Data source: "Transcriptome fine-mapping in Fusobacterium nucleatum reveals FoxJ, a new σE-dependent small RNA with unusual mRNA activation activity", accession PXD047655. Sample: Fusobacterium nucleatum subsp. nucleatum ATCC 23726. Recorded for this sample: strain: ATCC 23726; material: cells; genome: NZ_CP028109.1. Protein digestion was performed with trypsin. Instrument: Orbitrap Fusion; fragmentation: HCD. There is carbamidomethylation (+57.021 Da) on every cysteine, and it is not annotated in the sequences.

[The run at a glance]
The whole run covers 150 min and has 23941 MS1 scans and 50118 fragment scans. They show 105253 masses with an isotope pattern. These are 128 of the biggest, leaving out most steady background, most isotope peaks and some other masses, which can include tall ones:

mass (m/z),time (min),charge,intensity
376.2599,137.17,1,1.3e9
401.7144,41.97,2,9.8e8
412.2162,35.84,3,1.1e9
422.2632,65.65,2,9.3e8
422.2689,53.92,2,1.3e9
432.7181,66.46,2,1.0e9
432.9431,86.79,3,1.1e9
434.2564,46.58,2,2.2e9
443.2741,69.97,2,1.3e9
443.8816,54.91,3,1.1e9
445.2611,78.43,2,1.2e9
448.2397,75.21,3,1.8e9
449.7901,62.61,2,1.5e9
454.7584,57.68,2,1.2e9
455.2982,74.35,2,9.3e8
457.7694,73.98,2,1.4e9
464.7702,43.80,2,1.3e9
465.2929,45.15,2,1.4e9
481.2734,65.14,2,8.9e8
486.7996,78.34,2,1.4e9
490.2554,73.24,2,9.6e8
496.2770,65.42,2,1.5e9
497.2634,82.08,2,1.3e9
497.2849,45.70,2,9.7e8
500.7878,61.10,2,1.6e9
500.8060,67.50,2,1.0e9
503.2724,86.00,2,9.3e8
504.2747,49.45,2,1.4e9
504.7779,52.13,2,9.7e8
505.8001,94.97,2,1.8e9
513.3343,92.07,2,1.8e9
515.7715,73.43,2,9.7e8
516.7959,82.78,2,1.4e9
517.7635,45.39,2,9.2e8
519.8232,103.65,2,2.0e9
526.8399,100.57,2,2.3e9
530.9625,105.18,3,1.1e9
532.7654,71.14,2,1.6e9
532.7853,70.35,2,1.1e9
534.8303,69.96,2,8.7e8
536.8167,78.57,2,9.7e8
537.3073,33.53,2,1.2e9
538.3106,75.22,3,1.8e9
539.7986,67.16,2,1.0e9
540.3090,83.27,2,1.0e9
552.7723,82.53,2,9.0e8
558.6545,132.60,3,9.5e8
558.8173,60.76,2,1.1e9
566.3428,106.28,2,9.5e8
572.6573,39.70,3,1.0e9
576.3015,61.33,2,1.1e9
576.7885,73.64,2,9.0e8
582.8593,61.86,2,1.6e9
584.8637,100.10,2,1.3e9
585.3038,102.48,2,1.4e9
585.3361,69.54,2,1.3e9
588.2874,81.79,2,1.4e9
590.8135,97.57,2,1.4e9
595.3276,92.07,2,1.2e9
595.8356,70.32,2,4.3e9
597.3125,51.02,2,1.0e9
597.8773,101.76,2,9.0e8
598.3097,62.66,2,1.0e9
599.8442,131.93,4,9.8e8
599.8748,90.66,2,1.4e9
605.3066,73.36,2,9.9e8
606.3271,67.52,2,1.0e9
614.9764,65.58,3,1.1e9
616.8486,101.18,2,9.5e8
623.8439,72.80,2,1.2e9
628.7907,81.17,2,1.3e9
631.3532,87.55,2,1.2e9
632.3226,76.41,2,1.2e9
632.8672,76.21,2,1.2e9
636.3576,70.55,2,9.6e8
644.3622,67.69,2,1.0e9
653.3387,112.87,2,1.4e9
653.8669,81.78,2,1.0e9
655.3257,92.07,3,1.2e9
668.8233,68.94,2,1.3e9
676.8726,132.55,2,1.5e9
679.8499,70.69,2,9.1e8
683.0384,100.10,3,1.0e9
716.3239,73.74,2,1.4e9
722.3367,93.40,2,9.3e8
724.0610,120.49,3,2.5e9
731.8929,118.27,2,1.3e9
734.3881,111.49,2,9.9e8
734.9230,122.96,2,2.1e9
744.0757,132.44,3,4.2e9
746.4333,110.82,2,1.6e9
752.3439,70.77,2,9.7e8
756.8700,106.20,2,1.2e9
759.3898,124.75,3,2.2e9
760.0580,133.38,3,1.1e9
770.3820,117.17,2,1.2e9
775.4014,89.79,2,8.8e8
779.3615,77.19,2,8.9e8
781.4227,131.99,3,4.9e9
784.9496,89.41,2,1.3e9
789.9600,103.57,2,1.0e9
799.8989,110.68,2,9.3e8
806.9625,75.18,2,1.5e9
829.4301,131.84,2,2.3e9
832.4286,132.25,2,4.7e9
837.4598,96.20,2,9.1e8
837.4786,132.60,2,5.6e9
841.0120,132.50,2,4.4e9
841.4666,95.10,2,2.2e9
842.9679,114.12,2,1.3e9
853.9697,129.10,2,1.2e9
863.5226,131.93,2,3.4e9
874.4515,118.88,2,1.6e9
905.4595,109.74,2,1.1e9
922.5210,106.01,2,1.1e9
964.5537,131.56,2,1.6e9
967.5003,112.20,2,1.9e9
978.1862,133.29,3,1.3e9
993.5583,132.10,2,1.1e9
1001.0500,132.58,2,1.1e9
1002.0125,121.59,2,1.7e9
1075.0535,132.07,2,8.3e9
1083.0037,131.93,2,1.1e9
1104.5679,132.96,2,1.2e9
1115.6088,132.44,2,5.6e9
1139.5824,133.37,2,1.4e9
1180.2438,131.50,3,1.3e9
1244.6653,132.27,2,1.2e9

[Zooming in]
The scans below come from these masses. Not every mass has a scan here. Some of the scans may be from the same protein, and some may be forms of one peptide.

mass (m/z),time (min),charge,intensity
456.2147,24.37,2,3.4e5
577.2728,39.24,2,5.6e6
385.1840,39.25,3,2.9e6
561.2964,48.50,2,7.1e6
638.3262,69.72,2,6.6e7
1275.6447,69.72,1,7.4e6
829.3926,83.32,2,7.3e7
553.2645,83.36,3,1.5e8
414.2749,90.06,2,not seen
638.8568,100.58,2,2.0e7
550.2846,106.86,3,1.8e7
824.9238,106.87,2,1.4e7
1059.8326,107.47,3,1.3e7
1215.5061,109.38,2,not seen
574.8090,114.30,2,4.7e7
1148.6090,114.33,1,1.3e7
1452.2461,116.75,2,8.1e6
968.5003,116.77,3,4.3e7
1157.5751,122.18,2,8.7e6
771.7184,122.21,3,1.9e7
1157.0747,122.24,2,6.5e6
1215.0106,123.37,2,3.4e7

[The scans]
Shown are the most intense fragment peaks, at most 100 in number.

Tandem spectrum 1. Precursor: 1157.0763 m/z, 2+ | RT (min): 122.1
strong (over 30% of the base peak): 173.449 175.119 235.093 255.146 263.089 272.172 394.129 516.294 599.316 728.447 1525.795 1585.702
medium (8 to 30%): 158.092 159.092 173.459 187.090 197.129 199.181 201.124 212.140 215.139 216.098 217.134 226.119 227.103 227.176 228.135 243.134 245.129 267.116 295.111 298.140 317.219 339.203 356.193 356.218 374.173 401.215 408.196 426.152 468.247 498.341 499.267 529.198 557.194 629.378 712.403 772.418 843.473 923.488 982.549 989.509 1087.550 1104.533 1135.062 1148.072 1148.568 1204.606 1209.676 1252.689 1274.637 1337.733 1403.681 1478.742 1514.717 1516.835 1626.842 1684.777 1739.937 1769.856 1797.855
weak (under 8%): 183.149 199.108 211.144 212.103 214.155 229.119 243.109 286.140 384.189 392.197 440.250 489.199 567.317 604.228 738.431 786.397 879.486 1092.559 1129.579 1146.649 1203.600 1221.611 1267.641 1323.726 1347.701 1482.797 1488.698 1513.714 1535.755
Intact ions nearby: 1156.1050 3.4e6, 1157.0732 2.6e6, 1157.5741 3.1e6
Rank 1: MMMYLTGMQNIRDVIPFPR (0.99)
From: Asparagine--tRNA ligase (asnS, Q8RH70)
Explained peaks: y1-NH3 at 158.092; y1 at 175.119; internal IP-CO at 183.149; internal LT-H2O at 197.129; internal IP at 211.144; internal LT at 215.139; internal PF-CO at 217.134; internal NI at 228.135; a2 at 235.093; internal QN at 243.109; internal PF at 245.129; y2-NH3 at 255.146; b2 at 263.089; internal MY-CO at 267.116; y2 at 272.172; internal MY at 295.111; internal QNI at 356.193; b3 at 394.129; internal MYL at 408.196; internal MMY at 426.152; y4-NH3 at 499.267; y4 at 516.294; a4 at 529.198; b4 at 557.194; y5 at 629.378; y6 at 728.447; y7 at 843.473; y8-NH3 at 982.549; prec-H2O^2 at 1148.072; prec-NH3^2 at 1148.568; y10-NH3 at 1209.676; y11-NH3 at 1337.733; y13-NH3 at 1525.795; b13 at 1585.702; y14-NH3 at 1626.842; b14 at 1684.777; y15-NH3 at 1739.937; a15 at 1769.856; b15 at 1797.855

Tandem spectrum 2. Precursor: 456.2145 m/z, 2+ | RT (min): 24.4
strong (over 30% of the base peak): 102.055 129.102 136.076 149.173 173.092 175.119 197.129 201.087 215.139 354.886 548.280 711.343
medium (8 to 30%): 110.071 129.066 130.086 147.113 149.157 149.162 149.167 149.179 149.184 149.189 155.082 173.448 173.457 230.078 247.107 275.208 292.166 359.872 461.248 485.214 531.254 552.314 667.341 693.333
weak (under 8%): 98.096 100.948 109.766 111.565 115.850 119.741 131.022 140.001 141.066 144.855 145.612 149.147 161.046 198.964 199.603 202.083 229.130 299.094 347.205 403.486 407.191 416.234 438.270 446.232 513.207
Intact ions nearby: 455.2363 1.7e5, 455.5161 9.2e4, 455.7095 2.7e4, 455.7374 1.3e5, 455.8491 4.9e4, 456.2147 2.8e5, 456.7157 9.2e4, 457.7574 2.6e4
Rank 1: AEYSNTAR (0.99)
From: Asparagine--tRNA ligase (asnS, Q8RH70)
Explained peaks: imm E at 102.055; imm Y at 136.076; a2 at 173.092; y1 at 175.119; b2 at 201.087; y2-NH3 at 229.130; y3 at 347.205; y4 at 461.248; y5-NH3 at 531.254; y5 at 548.280; y6-H2O at 693.333; y6 at 711.343

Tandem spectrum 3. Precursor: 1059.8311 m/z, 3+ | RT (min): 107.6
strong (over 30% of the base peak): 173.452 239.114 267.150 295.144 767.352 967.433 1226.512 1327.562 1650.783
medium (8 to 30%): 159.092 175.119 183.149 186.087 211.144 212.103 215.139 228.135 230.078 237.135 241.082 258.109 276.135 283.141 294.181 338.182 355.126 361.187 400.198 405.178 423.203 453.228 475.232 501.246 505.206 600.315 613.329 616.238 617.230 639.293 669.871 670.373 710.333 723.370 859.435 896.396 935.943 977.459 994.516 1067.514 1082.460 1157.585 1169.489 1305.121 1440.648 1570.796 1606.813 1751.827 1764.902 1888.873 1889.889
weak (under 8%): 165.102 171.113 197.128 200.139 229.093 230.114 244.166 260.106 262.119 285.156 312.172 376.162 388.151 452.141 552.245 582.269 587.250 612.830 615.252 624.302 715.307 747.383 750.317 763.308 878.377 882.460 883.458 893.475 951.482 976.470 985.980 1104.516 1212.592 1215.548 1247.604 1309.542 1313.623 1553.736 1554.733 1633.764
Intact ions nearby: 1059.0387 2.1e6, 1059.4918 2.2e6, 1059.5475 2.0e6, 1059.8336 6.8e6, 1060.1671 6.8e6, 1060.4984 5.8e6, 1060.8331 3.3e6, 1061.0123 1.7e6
Rank 1: FFQENNFVYVHTPIITGSDAEGAGEMFR picked at isotope +1 (0.50); alternatively FFQENN[Deamidated]FVYVHTPIITGSDAEGAGEMFR (0.20); alternatively FFQEN[Deamidated]NFVYVHTPIITGSDAEGAGEMFR (0.15)
From: a variant or close relative of Asparagine--tRNA ligase (asnS, Q8RH70)
Explained peaks for the first candidate: y1 at 175.119; internal PI-CO at 183.149; internal GAG at 186.087; internal IT-H2O at 197.128; internal PI at 211.144; internal IT at 215.139; internal NN at 229.093; internal QE-CO at 230.114; internal VH at 237.135; internal HT at 239.114; internal QE at 258.109; internal NF at 262.119; a2 at 267.150; internal FQ at 276.135; b2 at 295.144; internal VHT at 338.182; internal NFV at 361.187; internal NNF at 376.162; internal YVH at 400.198; internal FQE at 405.178; b3 at 423.203; y3 at 453.228; internal NNFV at 475.232; internal YVHT at 501.246; internal ENNF at 505.206; b4 at 552.245; y4 at 582.269; y5 at 639.293; y6 at 710.333; b6-NH3 at 763.308; y7 at 767.352; y8-H2O at 878.377; y8 at 896.396; y18-H2O^2 at 935.943; y9 at 967.433; y10 at 1082.460; y11 at 1169.489; y12 at 1226.512; y13-H2O at 1309.542; y13 at 1327.562; y14 at 1440.648; y15 at 1553.736; y15 13C at 1554.733; y16-NH3 at 1633.764; y16 at 1650.783; y17 at 1751.827; y18 at 1888.873; y18 13C at 1889.889

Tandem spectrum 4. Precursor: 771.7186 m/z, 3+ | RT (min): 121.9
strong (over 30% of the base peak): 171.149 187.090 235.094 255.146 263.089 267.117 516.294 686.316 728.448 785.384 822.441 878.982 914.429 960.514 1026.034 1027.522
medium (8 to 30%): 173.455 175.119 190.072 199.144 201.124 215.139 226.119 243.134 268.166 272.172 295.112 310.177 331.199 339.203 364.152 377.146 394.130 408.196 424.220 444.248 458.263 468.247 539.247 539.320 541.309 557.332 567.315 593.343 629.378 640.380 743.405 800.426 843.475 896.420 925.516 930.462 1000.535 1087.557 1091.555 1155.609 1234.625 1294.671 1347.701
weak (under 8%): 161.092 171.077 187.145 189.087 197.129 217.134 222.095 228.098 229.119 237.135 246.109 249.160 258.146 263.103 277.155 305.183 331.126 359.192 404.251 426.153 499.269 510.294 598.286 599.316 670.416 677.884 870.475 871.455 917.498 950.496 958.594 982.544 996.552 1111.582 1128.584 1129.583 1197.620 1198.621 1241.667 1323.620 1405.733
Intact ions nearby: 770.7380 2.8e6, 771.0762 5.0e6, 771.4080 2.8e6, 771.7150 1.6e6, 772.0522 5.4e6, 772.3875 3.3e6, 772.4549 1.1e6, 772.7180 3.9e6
The same neutral mass as scan 1, in a different charge state and at about the same time. The peaks in common include scan 1's b2, b3, y1, y2, y4, y5, y6 and y7.
Rank 1: MMMYLTGMQNIRDVIPFPR (0.99)
From: Asparagine--tRNA ligase (asnS, Q8RH70)
Explained peaks: y1 at 175.119; internal LT-CO at 187.145; internal LT-H2O at 197.129; internal LT at 215.139; a2 at 235.094; internal YL-CO at 249.160; y2-NH3 at 255.146; b2 at 263.089; internal MY-CO at 267.117; y2 at 272.172; internal YL at 277.155; internal MY at 295.112; b3 at 394.130; internal MYL at 408.196; internal MMY at 426.153; y4-NH3 at 499.269; y4 at 516.294; y5 at 629.378; y11^2 at 677.884; y6 at 728.448; y12^2 at 743.405; y14^2 at 822.441; y7 at 843.475; y15-NH3^2 at 870.475; y15^2 at 878.982; y16^2 at 960.514; y8-NH3 at 982.544; y17^2 at 1026.034; y18^2 at 1091.555

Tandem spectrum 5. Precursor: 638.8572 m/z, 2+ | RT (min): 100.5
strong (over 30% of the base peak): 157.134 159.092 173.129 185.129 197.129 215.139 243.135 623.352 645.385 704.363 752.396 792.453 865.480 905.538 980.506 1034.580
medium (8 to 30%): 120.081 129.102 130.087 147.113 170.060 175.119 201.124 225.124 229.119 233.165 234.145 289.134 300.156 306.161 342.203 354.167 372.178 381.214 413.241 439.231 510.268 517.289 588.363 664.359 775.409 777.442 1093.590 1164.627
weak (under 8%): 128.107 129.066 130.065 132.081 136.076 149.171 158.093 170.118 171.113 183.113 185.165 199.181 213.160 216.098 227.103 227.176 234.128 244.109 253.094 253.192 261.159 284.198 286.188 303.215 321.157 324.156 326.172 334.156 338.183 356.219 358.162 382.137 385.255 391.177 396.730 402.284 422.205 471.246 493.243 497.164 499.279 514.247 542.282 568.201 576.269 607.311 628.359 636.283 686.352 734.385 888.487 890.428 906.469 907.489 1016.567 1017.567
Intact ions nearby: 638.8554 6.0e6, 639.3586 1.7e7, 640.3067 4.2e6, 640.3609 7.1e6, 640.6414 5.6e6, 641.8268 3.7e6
Rank 1: EIELFGWVRK (0.99)
From: Asparagine--tRNA ligase (asnS, Q8RH70)
Explained peaks: imm F at 120.081; y1-H2O at 129.102; y1-NH3 at 130.087; y1 at 147.113; imm W at 159.092; a2 at 215.139; b2-H2O at 225.124; b2 at 243.135; y2-NH3 at 286.188; y2 at 303.215; b3-H2O at 354.167; internal IEL at 356.219; b3 at 372.178; y3-NH3 at 385.255; internal FGW at 391.177; y6^2 at 396.730; y3 at 402.284; internal GWVR at 499.279; y4 at 588.363; y5-NH3 at 628.359; y5 at 645.385; y6 at 792.453; y7 at 905.538; y8-H2O at 1016.567; y8-H2O 13C at 1017.567; y8 at 1034.580
Probable co-eluting peptide: LALDLEIATYR (2+), giving y1 at 175.119; b2 at 185.129; y2 at 338.183; b4 at 413.241; y3 at 439.231; y4 at 510.268; y5 at 623.352; y6 at 752.396; y7 at 865.480; y8 at 980.506; y9 at 1093.590; y10 at 1164.627

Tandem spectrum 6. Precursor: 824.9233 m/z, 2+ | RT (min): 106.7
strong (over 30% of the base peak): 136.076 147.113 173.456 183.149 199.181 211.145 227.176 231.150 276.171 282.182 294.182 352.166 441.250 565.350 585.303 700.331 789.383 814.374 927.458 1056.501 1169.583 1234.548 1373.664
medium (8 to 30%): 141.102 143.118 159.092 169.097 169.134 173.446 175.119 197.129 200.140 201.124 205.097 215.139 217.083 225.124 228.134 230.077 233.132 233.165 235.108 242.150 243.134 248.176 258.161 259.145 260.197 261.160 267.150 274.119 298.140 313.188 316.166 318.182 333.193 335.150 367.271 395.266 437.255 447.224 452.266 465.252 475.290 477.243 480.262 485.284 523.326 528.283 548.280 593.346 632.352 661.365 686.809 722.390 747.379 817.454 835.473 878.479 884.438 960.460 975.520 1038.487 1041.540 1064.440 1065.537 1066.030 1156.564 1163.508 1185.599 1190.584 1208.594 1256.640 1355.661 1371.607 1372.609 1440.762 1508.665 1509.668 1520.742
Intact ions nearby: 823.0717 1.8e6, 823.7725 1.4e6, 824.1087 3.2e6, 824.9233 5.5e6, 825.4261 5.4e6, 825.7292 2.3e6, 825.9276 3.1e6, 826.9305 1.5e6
Rank 1: KFGFIELNDGSFFK (0.99)
From: Asparagine--tRNA ligase (asnS, Q8RH70)
Explained peaks: y1 at 147.113; a2 at 248.176; b2-H2O at 258.161; b2-NH3 at 259.145; b2 at 276.171; y2 at 294.182; b3-NH3 at 316.166; internal GFI at 318.182; b3 at 333.193; internal FGF at 352.166; y3 at 441.250; internal GFIE at 447.224; a4 at 452.266; internal FGFI at 465.252; b4 at 480.262; y4 at 528.283; a5 at 565.350; y5 at 585.303; b5 at 593.346; y6 at 700.331; b6 at 722.390; y7 at 814.374; b7-H2O at 817.454; b7 at 835.473; y8 at 927.458; y9-H2O at 1038.487; y9 at 1056.501; y10 at 1169.583; b11-H2O at 1190.584; b11 at 1208.594; b12 at 1355.661; y12 at 1373.664; y13 at 1520.742
Probable co-eluting peptide: M[Oxidation]INECEEIALATSIHDFPNVR (3+), giving y1 at 175.119; y4 at 485.284; y5 at 632.352; y6 at 747.379; y7 at 884.438; y10 at 1185.599; y11 at 1256.640; y13 at 1440.762

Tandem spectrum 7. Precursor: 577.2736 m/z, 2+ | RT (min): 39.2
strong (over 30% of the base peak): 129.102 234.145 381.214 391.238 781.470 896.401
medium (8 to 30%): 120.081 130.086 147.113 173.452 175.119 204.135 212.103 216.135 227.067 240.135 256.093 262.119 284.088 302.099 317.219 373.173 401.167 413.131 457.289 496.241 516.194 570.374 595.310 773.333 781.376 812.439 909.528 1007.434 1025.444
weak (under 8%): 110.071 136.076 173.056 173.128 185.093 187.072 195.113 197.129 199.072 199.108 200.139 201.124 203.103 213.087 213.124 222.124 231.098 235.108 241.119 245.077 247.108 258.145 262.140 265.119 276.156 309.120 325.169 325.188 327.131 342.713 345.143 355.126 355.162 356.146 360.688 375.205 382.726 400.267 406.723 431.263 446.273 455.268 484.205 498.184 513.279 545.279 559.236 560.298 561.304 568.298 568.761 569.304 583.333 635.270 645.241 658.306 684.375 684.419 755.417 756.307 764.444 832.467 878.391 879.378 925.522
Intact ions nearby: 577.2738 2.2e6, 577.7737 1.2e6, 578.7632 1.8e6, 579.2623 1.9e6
Rank 1: KEN[Deamidated]GEVDFSK (0.99)
From: Asparagine--tRNA ligase (asnS, Q8RH70)
Explained peaks: imm F at 120.081; y1-H2O at 129.102; y1-NH3 at 130.086; y1 at 147.113; y2-H2O at 216.135; y2 at 234.145; b2-H2O at 240.135; b2-NH3 at 241.119; b2 at 258.145; internal EN[Deamidated]G-H2O at 284.088; internal EN[Deamidated]G at 302.099; b3-H2O at 355.162; b3-NH3 at 356.146; b3 at 373.173; y3 at 381.214; internal N[Deamidated]GEV at 401.167; y4 at 496.241; b5 at 559.236; prec-NH3^2 at 568.761; y5 at 595.310; b6 at 658.306; b7-NH3 at 756.307; b7 at 773.333; y7 at 781.376; y8-H2O at 878.391; y8-NH3 at 879.378; y8 at 896.401; b9 at 1007.434; y9 at 1025.444

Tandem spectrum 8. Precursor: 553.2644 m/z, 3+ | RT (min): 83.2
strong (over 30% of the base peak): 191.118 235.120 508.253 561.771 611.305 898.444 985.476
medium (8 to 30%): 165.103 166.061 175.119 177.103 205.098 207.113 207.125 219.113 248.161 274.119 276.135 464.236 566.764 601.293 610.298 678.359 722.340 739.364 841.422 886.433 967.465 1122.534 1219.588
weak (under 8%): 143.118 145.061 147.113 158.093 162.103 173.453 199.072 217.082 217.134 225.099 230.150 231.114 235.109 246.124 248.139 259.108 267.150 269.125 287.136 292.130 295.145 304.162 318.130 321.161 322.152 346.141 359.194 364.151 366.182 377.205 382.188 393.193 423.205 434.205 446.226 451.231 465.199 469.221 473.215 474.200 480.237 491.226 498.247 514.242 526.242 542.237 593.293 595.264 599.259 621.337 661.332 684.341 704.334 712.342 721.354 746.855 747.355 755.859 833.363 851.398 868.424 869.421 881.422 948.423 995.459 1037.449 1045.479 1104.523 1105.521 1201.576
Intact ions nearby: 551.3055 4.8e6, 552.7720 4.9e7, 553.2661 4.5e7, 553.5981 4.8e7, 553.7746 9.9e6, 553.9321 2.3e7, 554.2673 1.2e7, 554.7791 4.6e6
Rank 1: FGSFPHSGYGLGFER (0.99)
From: Asparagine--tRNA ligase (asnS, Q8RH70)
Explained peaks: internal GS at 145.061; y1-NH3 at 158.093; y1 at 175.119; a2 at 177.103; b2 at 205.098; internal SF-CO at 207.113; internal PH-CO at 207.125; internal HS at 225.099; internal SF at 235.109; internal PH at 235.120; b3-H2O at 274.119; y2-NH3 at 287.136; b3 at 292.130; y2 at 304.162; internal PHS at 322.152; internal FPH at 382.188; y3-NH3 at 434.205; y3 at 451.231; internal SFPH at 469.221; y4-NH3 at 491.226; y4 at 508.253; internal PHSGY at 542.237; y10^2 at 561.771; b11-H2O^2 at 566.764; internal PHSGYG at 599.259; y11-H2O^2 at 601.293; y11^2 at 610.298; y5 at 621.337; y6-NH3 at 661.332; y6 at 678.359; y14-H2O^2 at 746.855; y14-H2O^2 13C at 747.355; y14^2 at 755.859; y7 at 841.422; y8-NH3 at 881.422; y8 at 898.444; y9-H2O at 967.465; y9 at 985.476; b10 at 1037.449; y10-H2O at 1104.523; y10-H2O 13C at 1105.521; y10 at 1122.534; y11-H2O at 1201.576; y11 at 1219.588
Probable co-eluting peptide: AFFQFSETK (2+), giving y1 at 147.113; b2 at 219.113; y2 at 248.161; b3 at 366.182; y3 at 377.205; y4 at 464.236; y5 at 611.305; y6 at 739.364; y7 at 886.433

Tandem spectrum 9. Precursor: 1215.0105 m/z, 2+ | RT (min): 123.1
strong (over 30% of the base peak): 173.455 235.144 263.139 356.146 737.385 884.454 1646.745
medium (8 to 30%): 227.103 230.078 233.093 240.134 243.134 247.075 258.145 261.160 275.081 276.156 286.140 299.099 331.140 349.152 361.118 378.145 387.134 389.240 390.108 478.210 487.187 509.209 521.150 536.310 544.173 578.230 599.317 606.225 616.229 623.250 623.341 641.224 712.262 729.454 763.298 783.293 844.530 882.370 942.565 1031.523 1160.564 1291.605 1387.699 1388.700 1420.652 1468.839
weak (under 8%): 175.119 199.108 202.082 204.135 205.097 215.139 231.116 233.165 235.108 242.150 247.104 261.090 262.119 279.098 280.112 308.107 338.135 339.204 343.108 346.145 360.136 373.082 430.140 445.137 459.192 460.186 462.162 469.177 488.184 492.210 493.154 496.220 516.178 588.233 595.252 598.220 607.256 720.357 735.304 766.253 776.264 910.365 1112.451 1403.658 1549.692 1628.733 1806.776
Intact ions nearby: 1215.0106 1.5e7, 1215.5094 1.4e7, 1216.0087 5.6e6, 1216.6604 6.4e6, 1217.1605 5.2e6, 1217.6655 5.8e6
Rank 1: YVMDNCPEEMEFFNSFIEK (0.99)
From: Asparagine--tRNA ligase (asnS, Q8RH70)
Explained peaks: internal PE-CO at 199.108; internal NS at 202.082; internal IE-CO at 215.139; internal PE at 227.103; internal DN at 230.078; internal VM at 231.116; internal FI-CO at 233.165; internal SF at 235.108; a2 at 235.144; internal IE at 243.134; internal MD at 247.075; y2-H2O at 258.145; internal EM at 261.090; internal FI at 261.160; internal FN at 262.119; b2 at 263.139; internal NC at 275.081; y2 at 276.156; internal FNS-H2O at 331.140; internal PEE-H2O at 338.135; internal VMD at 346.145; internal FNS at 349.152; internal PEE at 356.146; internal MDN at 361.118; internal CPE at 387.134; y3 at 389.240; internal DNC at 390.108; internal VMDN at 460.186; internal PEEM at 487.187; internal FFNS at 496.220; b4 at 509.209; internal CPEE at 516.178; internal MDNC at 521.150; y4 at 536.310; a5 at 595.252; b5-NH3 at 606.225; internal PEEME at 616.229; b5 at 623.250; y5 at 623.341; y6-NH3 at 720.357; y6 at 737.385; internal PEEMEF at 763.298; b6-NH3 at 766.253; y7 at 884.454; y8 at 1031.523; y9 at 1160.564; y10 at 1291.605; y11 at 1420.652; y12 at 1549.692; y13-H2O at 1628.733; y13 at 1646.745; y14 at 1806.776

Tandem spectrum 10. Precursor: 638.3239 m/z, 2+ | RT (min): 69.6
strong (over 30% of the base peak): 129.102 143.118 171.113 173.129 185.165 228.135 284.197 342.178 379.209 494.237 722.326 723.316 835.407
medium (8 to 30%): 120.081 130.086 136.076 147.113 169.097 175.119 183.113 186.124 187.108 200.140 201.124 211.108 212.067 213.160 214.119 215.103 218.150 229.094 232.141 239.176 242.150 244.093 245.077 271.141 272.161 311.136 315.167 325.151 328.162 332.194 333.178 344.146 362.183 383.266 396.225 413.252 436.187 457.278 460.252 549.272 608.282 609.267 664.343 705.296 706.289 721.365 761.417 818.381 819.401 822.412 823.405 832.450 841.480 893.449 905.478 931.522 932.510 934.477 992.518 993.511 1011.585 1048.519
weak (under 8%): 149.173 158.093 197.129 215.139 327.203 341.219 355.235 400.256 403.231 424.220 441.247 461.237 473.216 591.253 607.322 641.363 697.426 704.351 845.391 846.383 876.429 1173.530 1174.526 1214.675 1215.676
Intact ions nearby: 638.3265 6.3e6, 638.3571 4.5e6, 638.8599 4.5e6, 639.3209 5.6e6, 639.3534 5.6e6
Rank 1: LNNVLNNDFGR (0.99)
From: Asparagine--tRNA ligase (asnS, Q8RH70)
Explained peaks: imm F at 120.081; y1-NH3 at 158.093; y1 at 175.119; a2 at 200.140; b2-NH3 at 211.108; b2 at 228.135; y2 at 232.141; b3-NH3 at 325.151; internal NVL at 327.203; internal NNV at 328.162; b3 at 342.178; y3-NH3 at 362.183; y3 at 379.209; a4 at 413.252; b4-NH3 at 424.220; b4 at 441.247; y4 at 494.237; y5-NH3 at 591.253; y5 at 608.282; y6-NH3 at 705.296; y6 at 722.326; y7-NH3 at 818.381; y7 at 835.407; y8 at 934.477; y9 at 1048.519
Probable co-eluting peptide: AVIVATGGFGANAK (2+), giving y1 at 147.113; b2 at 171.113; y2 at 218.150; b3 at 284.197; y3 at 332.194; b4 at 383.266; y4 at 403.231; y5 at 460.252; y6 at 607.322; y7 at 664.343; y8 at 721.365; y9 at 822.412; y10 at 893.449; y11 at 992.518

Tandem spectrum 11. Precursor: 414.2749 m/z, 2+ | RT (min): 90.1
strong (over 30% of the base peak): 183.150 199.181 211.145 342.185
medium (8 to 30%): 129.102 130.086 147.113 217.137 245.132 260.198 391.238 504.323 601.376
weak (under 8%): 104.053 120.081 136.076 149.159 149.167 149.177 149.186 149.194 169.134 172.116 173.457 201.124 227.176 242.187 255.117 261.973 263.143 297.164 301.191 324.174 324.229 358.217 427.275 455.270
Rank 1: LIPLMIK (0.95)
From: dTDP-glucose 4,6-dehydratase (rfbB, D5RFF1)
Explained peaks: imm M at 104.053; y1-H2O at 129.102; y1-NH3 at 130.086; y1 at 147.113; internal IP-CO at 183.150; a2 at 199.181; internal IP at 211.145; internal LM-CO at 217.137; b2 at 227.176; y2-H2O at 242.187; internal LM at 245.132; y2 at 260.198; y5^2 at 301.191; b3 at 324.229; internal PLM at 342.185; internal LMI at 358.217; y3 at 391.238; internal IPLM at 455.270; y4 at 504.323; y5 at 601.376

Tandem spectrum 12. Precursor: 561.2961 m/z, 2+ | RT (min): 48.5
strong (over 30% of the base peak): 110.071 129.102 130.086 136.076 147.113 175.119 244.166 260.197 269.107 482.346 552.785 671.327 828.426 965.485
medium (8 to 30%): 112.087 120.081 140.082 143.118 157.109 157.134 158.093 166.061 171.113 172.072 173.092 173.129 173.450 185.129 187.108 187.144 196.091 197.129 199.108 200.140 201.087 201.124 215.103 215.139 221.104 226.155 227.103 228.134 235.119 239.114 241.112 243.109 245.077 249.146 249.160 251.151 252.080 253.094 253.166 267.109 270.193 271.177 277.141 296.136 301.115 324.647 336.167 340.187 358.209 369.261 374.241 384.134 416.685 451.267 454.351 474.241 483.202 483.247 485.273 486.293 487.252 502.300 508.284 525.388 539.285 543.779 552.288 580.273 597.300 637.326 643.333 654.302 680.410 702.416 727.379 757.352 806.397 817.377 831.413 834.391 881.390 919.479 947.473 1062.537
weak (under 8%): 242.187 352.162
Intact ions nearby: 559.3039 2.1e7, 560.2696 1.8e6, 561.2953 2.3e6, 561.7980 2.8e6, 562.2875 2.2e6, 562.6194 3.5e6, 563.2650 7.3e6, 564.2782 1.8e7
Rank 1: RHTFEYLR (0.99)
From: Asparagine--tRNA ligase (asnS, Q8RH70)
Explained peaks: imm H at 110.071; imm R-NH3 at 112.087; imm F at 120.081; imm Y at 136.076; y1-H2O at 157.109; y1-NH3 at 158.093; y1 at 175.119; y2-H2O at 270.193; y2-NH3 at 271.177; b2-NH3 at 277.141; b5^2 at 336.167; y3 at 451.267; b7^2 at 474.241; y7^2 at 483.247; prec-H2O^2 at 552.288; prec-NH3^2 at 552.785; a5 at 643.333; b5-NH3 at 654.302; b5 at 671.327; y5 at 727.379; a6 at 806.397; y6 at 828.426; b6 at 834.391; a7 at 919.479; b7 at 947.473; y7 at 965.485

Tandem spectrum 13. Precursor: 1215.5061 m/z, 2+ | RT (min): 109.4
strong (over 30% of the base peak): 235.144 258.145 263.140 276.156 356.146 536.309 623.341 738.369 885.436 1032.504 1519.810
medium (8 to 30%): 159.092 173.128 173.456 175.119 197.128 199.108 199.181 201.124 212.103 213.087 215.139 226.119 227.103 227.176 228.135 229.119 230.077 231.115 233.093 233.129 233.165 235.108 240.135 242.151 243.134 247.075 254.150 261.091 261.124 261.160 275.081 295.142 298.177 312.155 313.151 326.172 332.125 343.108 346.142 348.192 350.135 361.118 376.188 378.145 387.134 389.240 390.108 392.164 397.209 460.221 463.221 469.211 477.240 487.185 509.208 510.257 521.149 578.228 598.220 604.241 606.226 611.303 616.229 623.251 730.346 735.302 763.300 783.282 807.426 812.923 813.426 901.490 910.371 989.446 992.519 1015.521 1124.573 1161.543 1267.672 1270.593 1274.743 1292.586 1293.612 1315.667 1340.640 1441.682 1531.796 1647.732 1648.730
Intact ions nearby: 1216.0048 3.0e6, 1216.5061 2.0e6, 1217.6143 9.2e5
Against scan 9, the neutral mass is about 0.99 Da heavier. Shared peaks include scan 9's b2, b4, b5, y2, y3, y4 and y5. Shifted by that mass: that scan's y6 to 738.369, y7 to 885.436, y8 to 1032.504, y9 to 1161.543, y10 to 1292.586.
Rank 1: YVMDNCPEEMEFFN[Deamidated]SFIEK (0.99)
From: Asparagine--tRNA ligase (asnS, Q8RH70)
Explained peaks: a2 at 235.144; y2-H2O at 258.145; b2 at 263.140; y2 at 276.156; internal FN[Deamidated]S-H2O at 332.125; internal VMD at 346.142; internal SFI at 348.192; internal FN[Deamidated]S at 350.135; internal PEE at 356.146; internal MDN at 361.118; internal CPE at 387.134; y3 at 389.240; internal DNC at 390.108; internal N[Deamidated]SFI at 463.221; internal PEEM at 487.185; b4 at 509.208; internal MDNC at 521.149; y4 at 536.309; b5-NH3 at 606.226; internal PEEME at 616.229; b5 at 623.251; y5 at 623.341; y6 at 738.369; internal PEEMEF at 763.300; b6 at 783.282; y7 at 885.436; y8 at 1032.504; y9 at 1161.543; y10 at 1292.586; y13 at 1647.732; y13 13C at 1648.730

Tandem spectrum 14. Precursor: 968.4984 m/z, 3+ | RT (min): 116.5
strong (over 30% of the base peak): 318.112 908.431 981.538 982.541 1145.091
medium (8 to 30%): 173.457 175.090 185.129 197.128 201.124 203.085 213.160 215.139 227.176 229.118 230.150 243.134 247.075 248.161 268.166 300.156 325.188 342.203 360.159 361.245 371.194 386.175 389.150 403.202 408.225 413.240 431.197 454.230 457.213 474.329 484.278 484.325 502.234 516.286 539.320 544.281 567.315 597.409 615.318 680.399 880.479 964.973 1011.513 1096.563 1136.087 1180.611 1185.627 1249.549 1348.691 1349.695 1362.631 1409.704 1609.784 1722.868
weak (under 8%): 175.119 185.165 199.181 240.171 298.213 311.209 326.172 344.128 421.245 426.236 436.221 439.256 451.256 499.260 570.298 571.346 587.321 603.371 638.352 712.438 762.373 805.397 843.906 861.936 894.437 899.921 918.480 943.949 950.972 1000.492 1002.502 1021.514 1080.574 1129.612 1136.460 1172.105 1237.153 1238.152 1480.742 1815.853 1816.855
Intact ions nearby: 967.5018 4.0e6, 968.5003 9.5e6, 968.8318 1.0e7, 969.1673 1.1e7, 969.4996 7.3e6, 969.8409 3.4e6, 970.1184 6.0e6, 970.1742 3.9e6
Rank 1: AMDLLAPGIGEIIGGSQREDNYELLTK (0.99)
From: Asparagine--tRNA ligase (asnS, Q8RH70)
Explained peaks: a2 at 175.090; b2 at 203.085; y2-H2O at 230.150; y2 at 248.161; internal PGI at 268.166; internal LLA at 298.213; internal IGE at 300.156; b3 at 318.112; internal PGIG at 325.188; internal DLL at 342.203; internal MDL at 360.159; y3 at 361.245; a4 at 403.202; internal DLLA at 413.240; b4 at 431.197; internal PGIGE at 454.230; y4 at 474.329; a5 at 516.286; b5 at 544.281; internal PGIGEI at 567.315; a6 at 587.321; y5 at 603.371; b6 at 615.318; y14^2 at 805.397; y15^2 at 861.936; y7 at 880.479; y16^2 at 918.480; y18-H2O^2 at 1002.502; y18^2 at 1011.513; y20^2 at 1096.563; y21-H2O^2 at 1136.087; y21^2 at 1145.091; y22-NH3^2 at 1172.105; y22^2 at 1180.611; y23^2 at 1237.153; y14 at 1609.784; y15 at 1722.868

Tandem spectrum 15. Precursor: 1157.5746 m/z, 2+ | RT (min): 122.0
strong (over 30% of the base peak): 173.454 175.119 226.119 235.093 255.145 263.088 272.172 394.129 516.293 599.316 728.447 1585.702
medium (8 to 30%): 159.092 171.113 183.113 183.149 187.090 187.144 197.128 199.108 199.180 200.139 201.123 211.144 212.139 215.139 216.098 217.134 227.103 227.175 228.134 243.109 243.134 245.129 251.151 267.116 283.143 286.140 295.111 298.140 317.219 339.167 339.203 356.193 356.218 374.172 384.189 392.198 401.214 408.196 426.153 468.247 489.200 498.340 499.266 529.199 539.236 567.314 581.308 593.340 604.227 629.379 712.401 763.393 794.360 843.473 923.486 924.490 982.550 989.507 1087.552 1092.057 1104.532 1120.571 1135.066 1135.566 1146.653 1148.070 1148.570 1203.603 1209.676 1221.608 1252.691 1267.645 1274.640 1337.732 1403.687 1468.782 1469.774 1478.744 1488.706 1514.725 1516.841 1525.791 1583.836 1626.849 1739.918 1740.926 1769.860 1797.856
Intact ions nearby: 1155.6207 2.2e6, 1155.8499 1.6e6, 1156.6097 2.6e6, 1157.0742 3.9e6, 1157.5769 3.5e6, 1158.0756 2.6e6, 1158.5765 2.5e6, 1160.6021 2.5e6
Rank 1: MMMYLTGMQNIRDVIPFPR picked at isotope +1 (0.90)
From: Asparagine--tRNA ligase (asnS, Q8RH70)
Explained peaks: y1 at 175.119; internal IP-CO at 183.149; internal LT-CO at 187.144; internal LT-H2O at 197.128; internal NI-CO at 200.139; internal IP at 211.144; internal LT at 215.139; internal PF-CO at 217.134; internal NI at 228.134; a2 at 235.093; internal QN at 243.109; internal PF at 245.129; y2-NH3 at 255.145; b2 at 263.088; internal MY-CO at 267.116; y2 at 272.172; internal MY at 295.111; internal QNI at 356.193; b3 at 394.129; internal MYL at 408.196; internal MMY at 426.153; y4-NH3 at 499.266; y4 at 516.293; internal MMYL at 539.236; y5 at 629.379; y6 at 728.447; y7 at 843.473; y8-NH3 at 982.550; prec-H2O^2 at 1148.070; prec-NH3^2 at 1148.570; y10-NH3 at 1209.676; y11-NH3 at 1337.732; y12-NH3 at 1468.782; y12-NH3 13C at 1469.774; y13-NH3 at 1525.791; b13 at 1585.702; y14-NH3 at 1626.849; y15-NH3 at 1739.918; y15-NH3 13C at 1740.926; a15 at 1769.860; b15 at 1797.856

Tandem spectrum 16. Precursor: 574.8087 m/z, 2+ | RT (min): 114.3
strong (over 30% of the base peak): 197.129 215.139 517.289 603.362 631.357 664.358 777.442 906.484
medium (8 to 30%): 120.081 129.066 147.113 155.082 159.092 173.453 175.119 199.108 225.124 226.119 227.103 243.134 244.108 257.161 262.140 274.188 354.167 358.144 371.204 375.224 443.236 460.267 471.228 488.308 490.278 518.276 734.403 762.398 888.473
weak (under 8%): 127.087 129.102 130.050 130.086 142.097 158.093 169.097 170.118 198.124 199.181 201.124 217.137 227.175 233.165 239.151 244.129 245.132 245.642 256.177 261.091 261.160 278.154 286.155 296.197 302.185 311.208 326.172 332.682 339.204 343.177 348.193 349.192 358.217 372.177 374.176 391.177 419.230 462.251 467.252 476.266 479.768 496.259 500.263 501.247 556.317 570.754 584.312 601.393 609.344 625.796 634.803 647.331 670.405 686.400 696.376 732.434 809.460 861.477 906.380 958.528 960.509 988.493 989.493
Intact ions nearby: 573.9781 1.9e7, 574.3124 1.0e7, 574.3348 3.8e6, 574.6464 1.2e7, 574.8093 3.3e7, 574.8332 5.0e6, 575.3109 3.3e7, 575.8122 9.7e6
Relative to scan 5, the neutral mass is about 128.10 Da lighter. The peaks in common include scan 5's b2 and b3. Moved by the same mass: scan 5's y2 to 175.119 (y1 here), y3 to 274.188 (y2 here), y4 to 460.267 (y3 here), y5 to 517.289 (y4 here), y6 to 664.358 (y5 here).
Rank 1: EIELFGWVR (0.99)
From: Asparagine--tRNA ligase (asnS, Q8RH70)
Explained peaks: imm F at 120.081; y1-NH3 at 158.093; imm W at 159.092; y1 at 175.119; a2 at 215.139; b2-H2O at 225.124; internal LF-CO at 233.165; b2 at 243.134; internal GW at 244.108; y2-NH3 at 257.161; internal LF at 261.160; y2 at 274.188; internal WV at 286.155; y5^2 at 332.682; internal GWV at 343.177; b3-H2O at 354.167; b3 at 372.177; internal FGW at 391.177; y3-NH3 at 443.236; y3 at 460.267; b4-H2O at 467.252; y4-NH3 at 500.263; y4 at 517.289; y5-NH3 at 647.331; y5 at 664.358; y6 at 777.442; y7-H2O at 888.473; y7 at 906.484
Probable co-eluting peptide: VRDFIMPEMILLDK (3+), giving y1 at 147.113; b2 at 256.177; y2 at 262.140; b3 at 371.204; y3 at 375.224; y4 at 488.308; b4 at 518.276; y5 at 601.393; b5 at 631.357; y6 at 732.434; b6 at 762.398; y7 at 861.477; y8 at 958.528; b8 at 988.493

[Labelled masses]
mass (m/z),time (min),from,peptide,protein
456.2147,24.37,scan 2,AEYSNTAR,asnS
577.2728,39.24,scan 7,KEN[Deamidated]GEVDFSK,asnS
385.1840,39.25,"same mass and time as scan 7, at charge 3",KEN[Deamidated]GEVDFSK,asnS
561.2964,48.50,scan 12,RHTFEYLR,asnS
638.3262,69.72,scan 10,LNNVLNNDFGR,asnS
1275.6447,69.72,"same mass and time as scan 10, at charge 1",LNNVLNNDFGR,asnS
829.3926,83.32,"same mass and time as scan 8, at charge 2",FGSFPHSGYGLGFER,asnS
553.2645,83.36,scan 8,FGSFPHSGYGLGFER,asnS
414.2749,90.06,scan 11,LIPLMIK,rfbB
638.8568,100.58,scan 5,EIELFGWVRK,asnS
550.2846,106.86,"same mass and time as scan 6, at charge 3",KFGFIELNDGSFFK,asnS
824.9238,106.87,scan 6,KFGFIELNDGSFFK,asnS
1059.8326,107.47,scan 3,FFQENNFVYVHTPIITGSDAEGAGEMFR picked at isotope +1 (modification uncertain),a variant or close relative of asnS
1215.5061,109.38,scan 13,YVMDNCPEEMEFFN[Deamidated]SFIEK,asnS
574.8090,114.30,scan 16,EIELFGWVR,asnS
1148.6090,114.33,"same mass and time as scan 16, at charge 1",EIELFGWVR,asnS
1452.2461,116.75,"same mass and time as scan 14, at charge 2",AMDLLAPGIGEIIGGSQREDNYELLTK,asnS
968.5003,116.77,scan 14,AMDLLAPGIGEIIGGSQREDNYELLTK,asnS
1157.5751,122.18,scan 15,MMMYLTGMQNIRDVIPFPR picked at isotope +1,asnS
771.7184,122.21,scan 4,MMMYLTGMQNIRDVIPFPR,asnS
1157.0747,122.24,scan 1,MMMYLTGMQNIRDVIPFPR,asnS
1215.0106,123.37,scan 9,YVMDNCPEEMEFFNSFIEK,asnS

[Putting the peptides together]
- Scans 1, 2, 3, 4, 5, 6, 7, 8, 9, 10, 12, 13, 14, 15 and 16: 12 peptides of Asparagine--tRNA ligase (asnS, Q8RH70) or of its close relatives.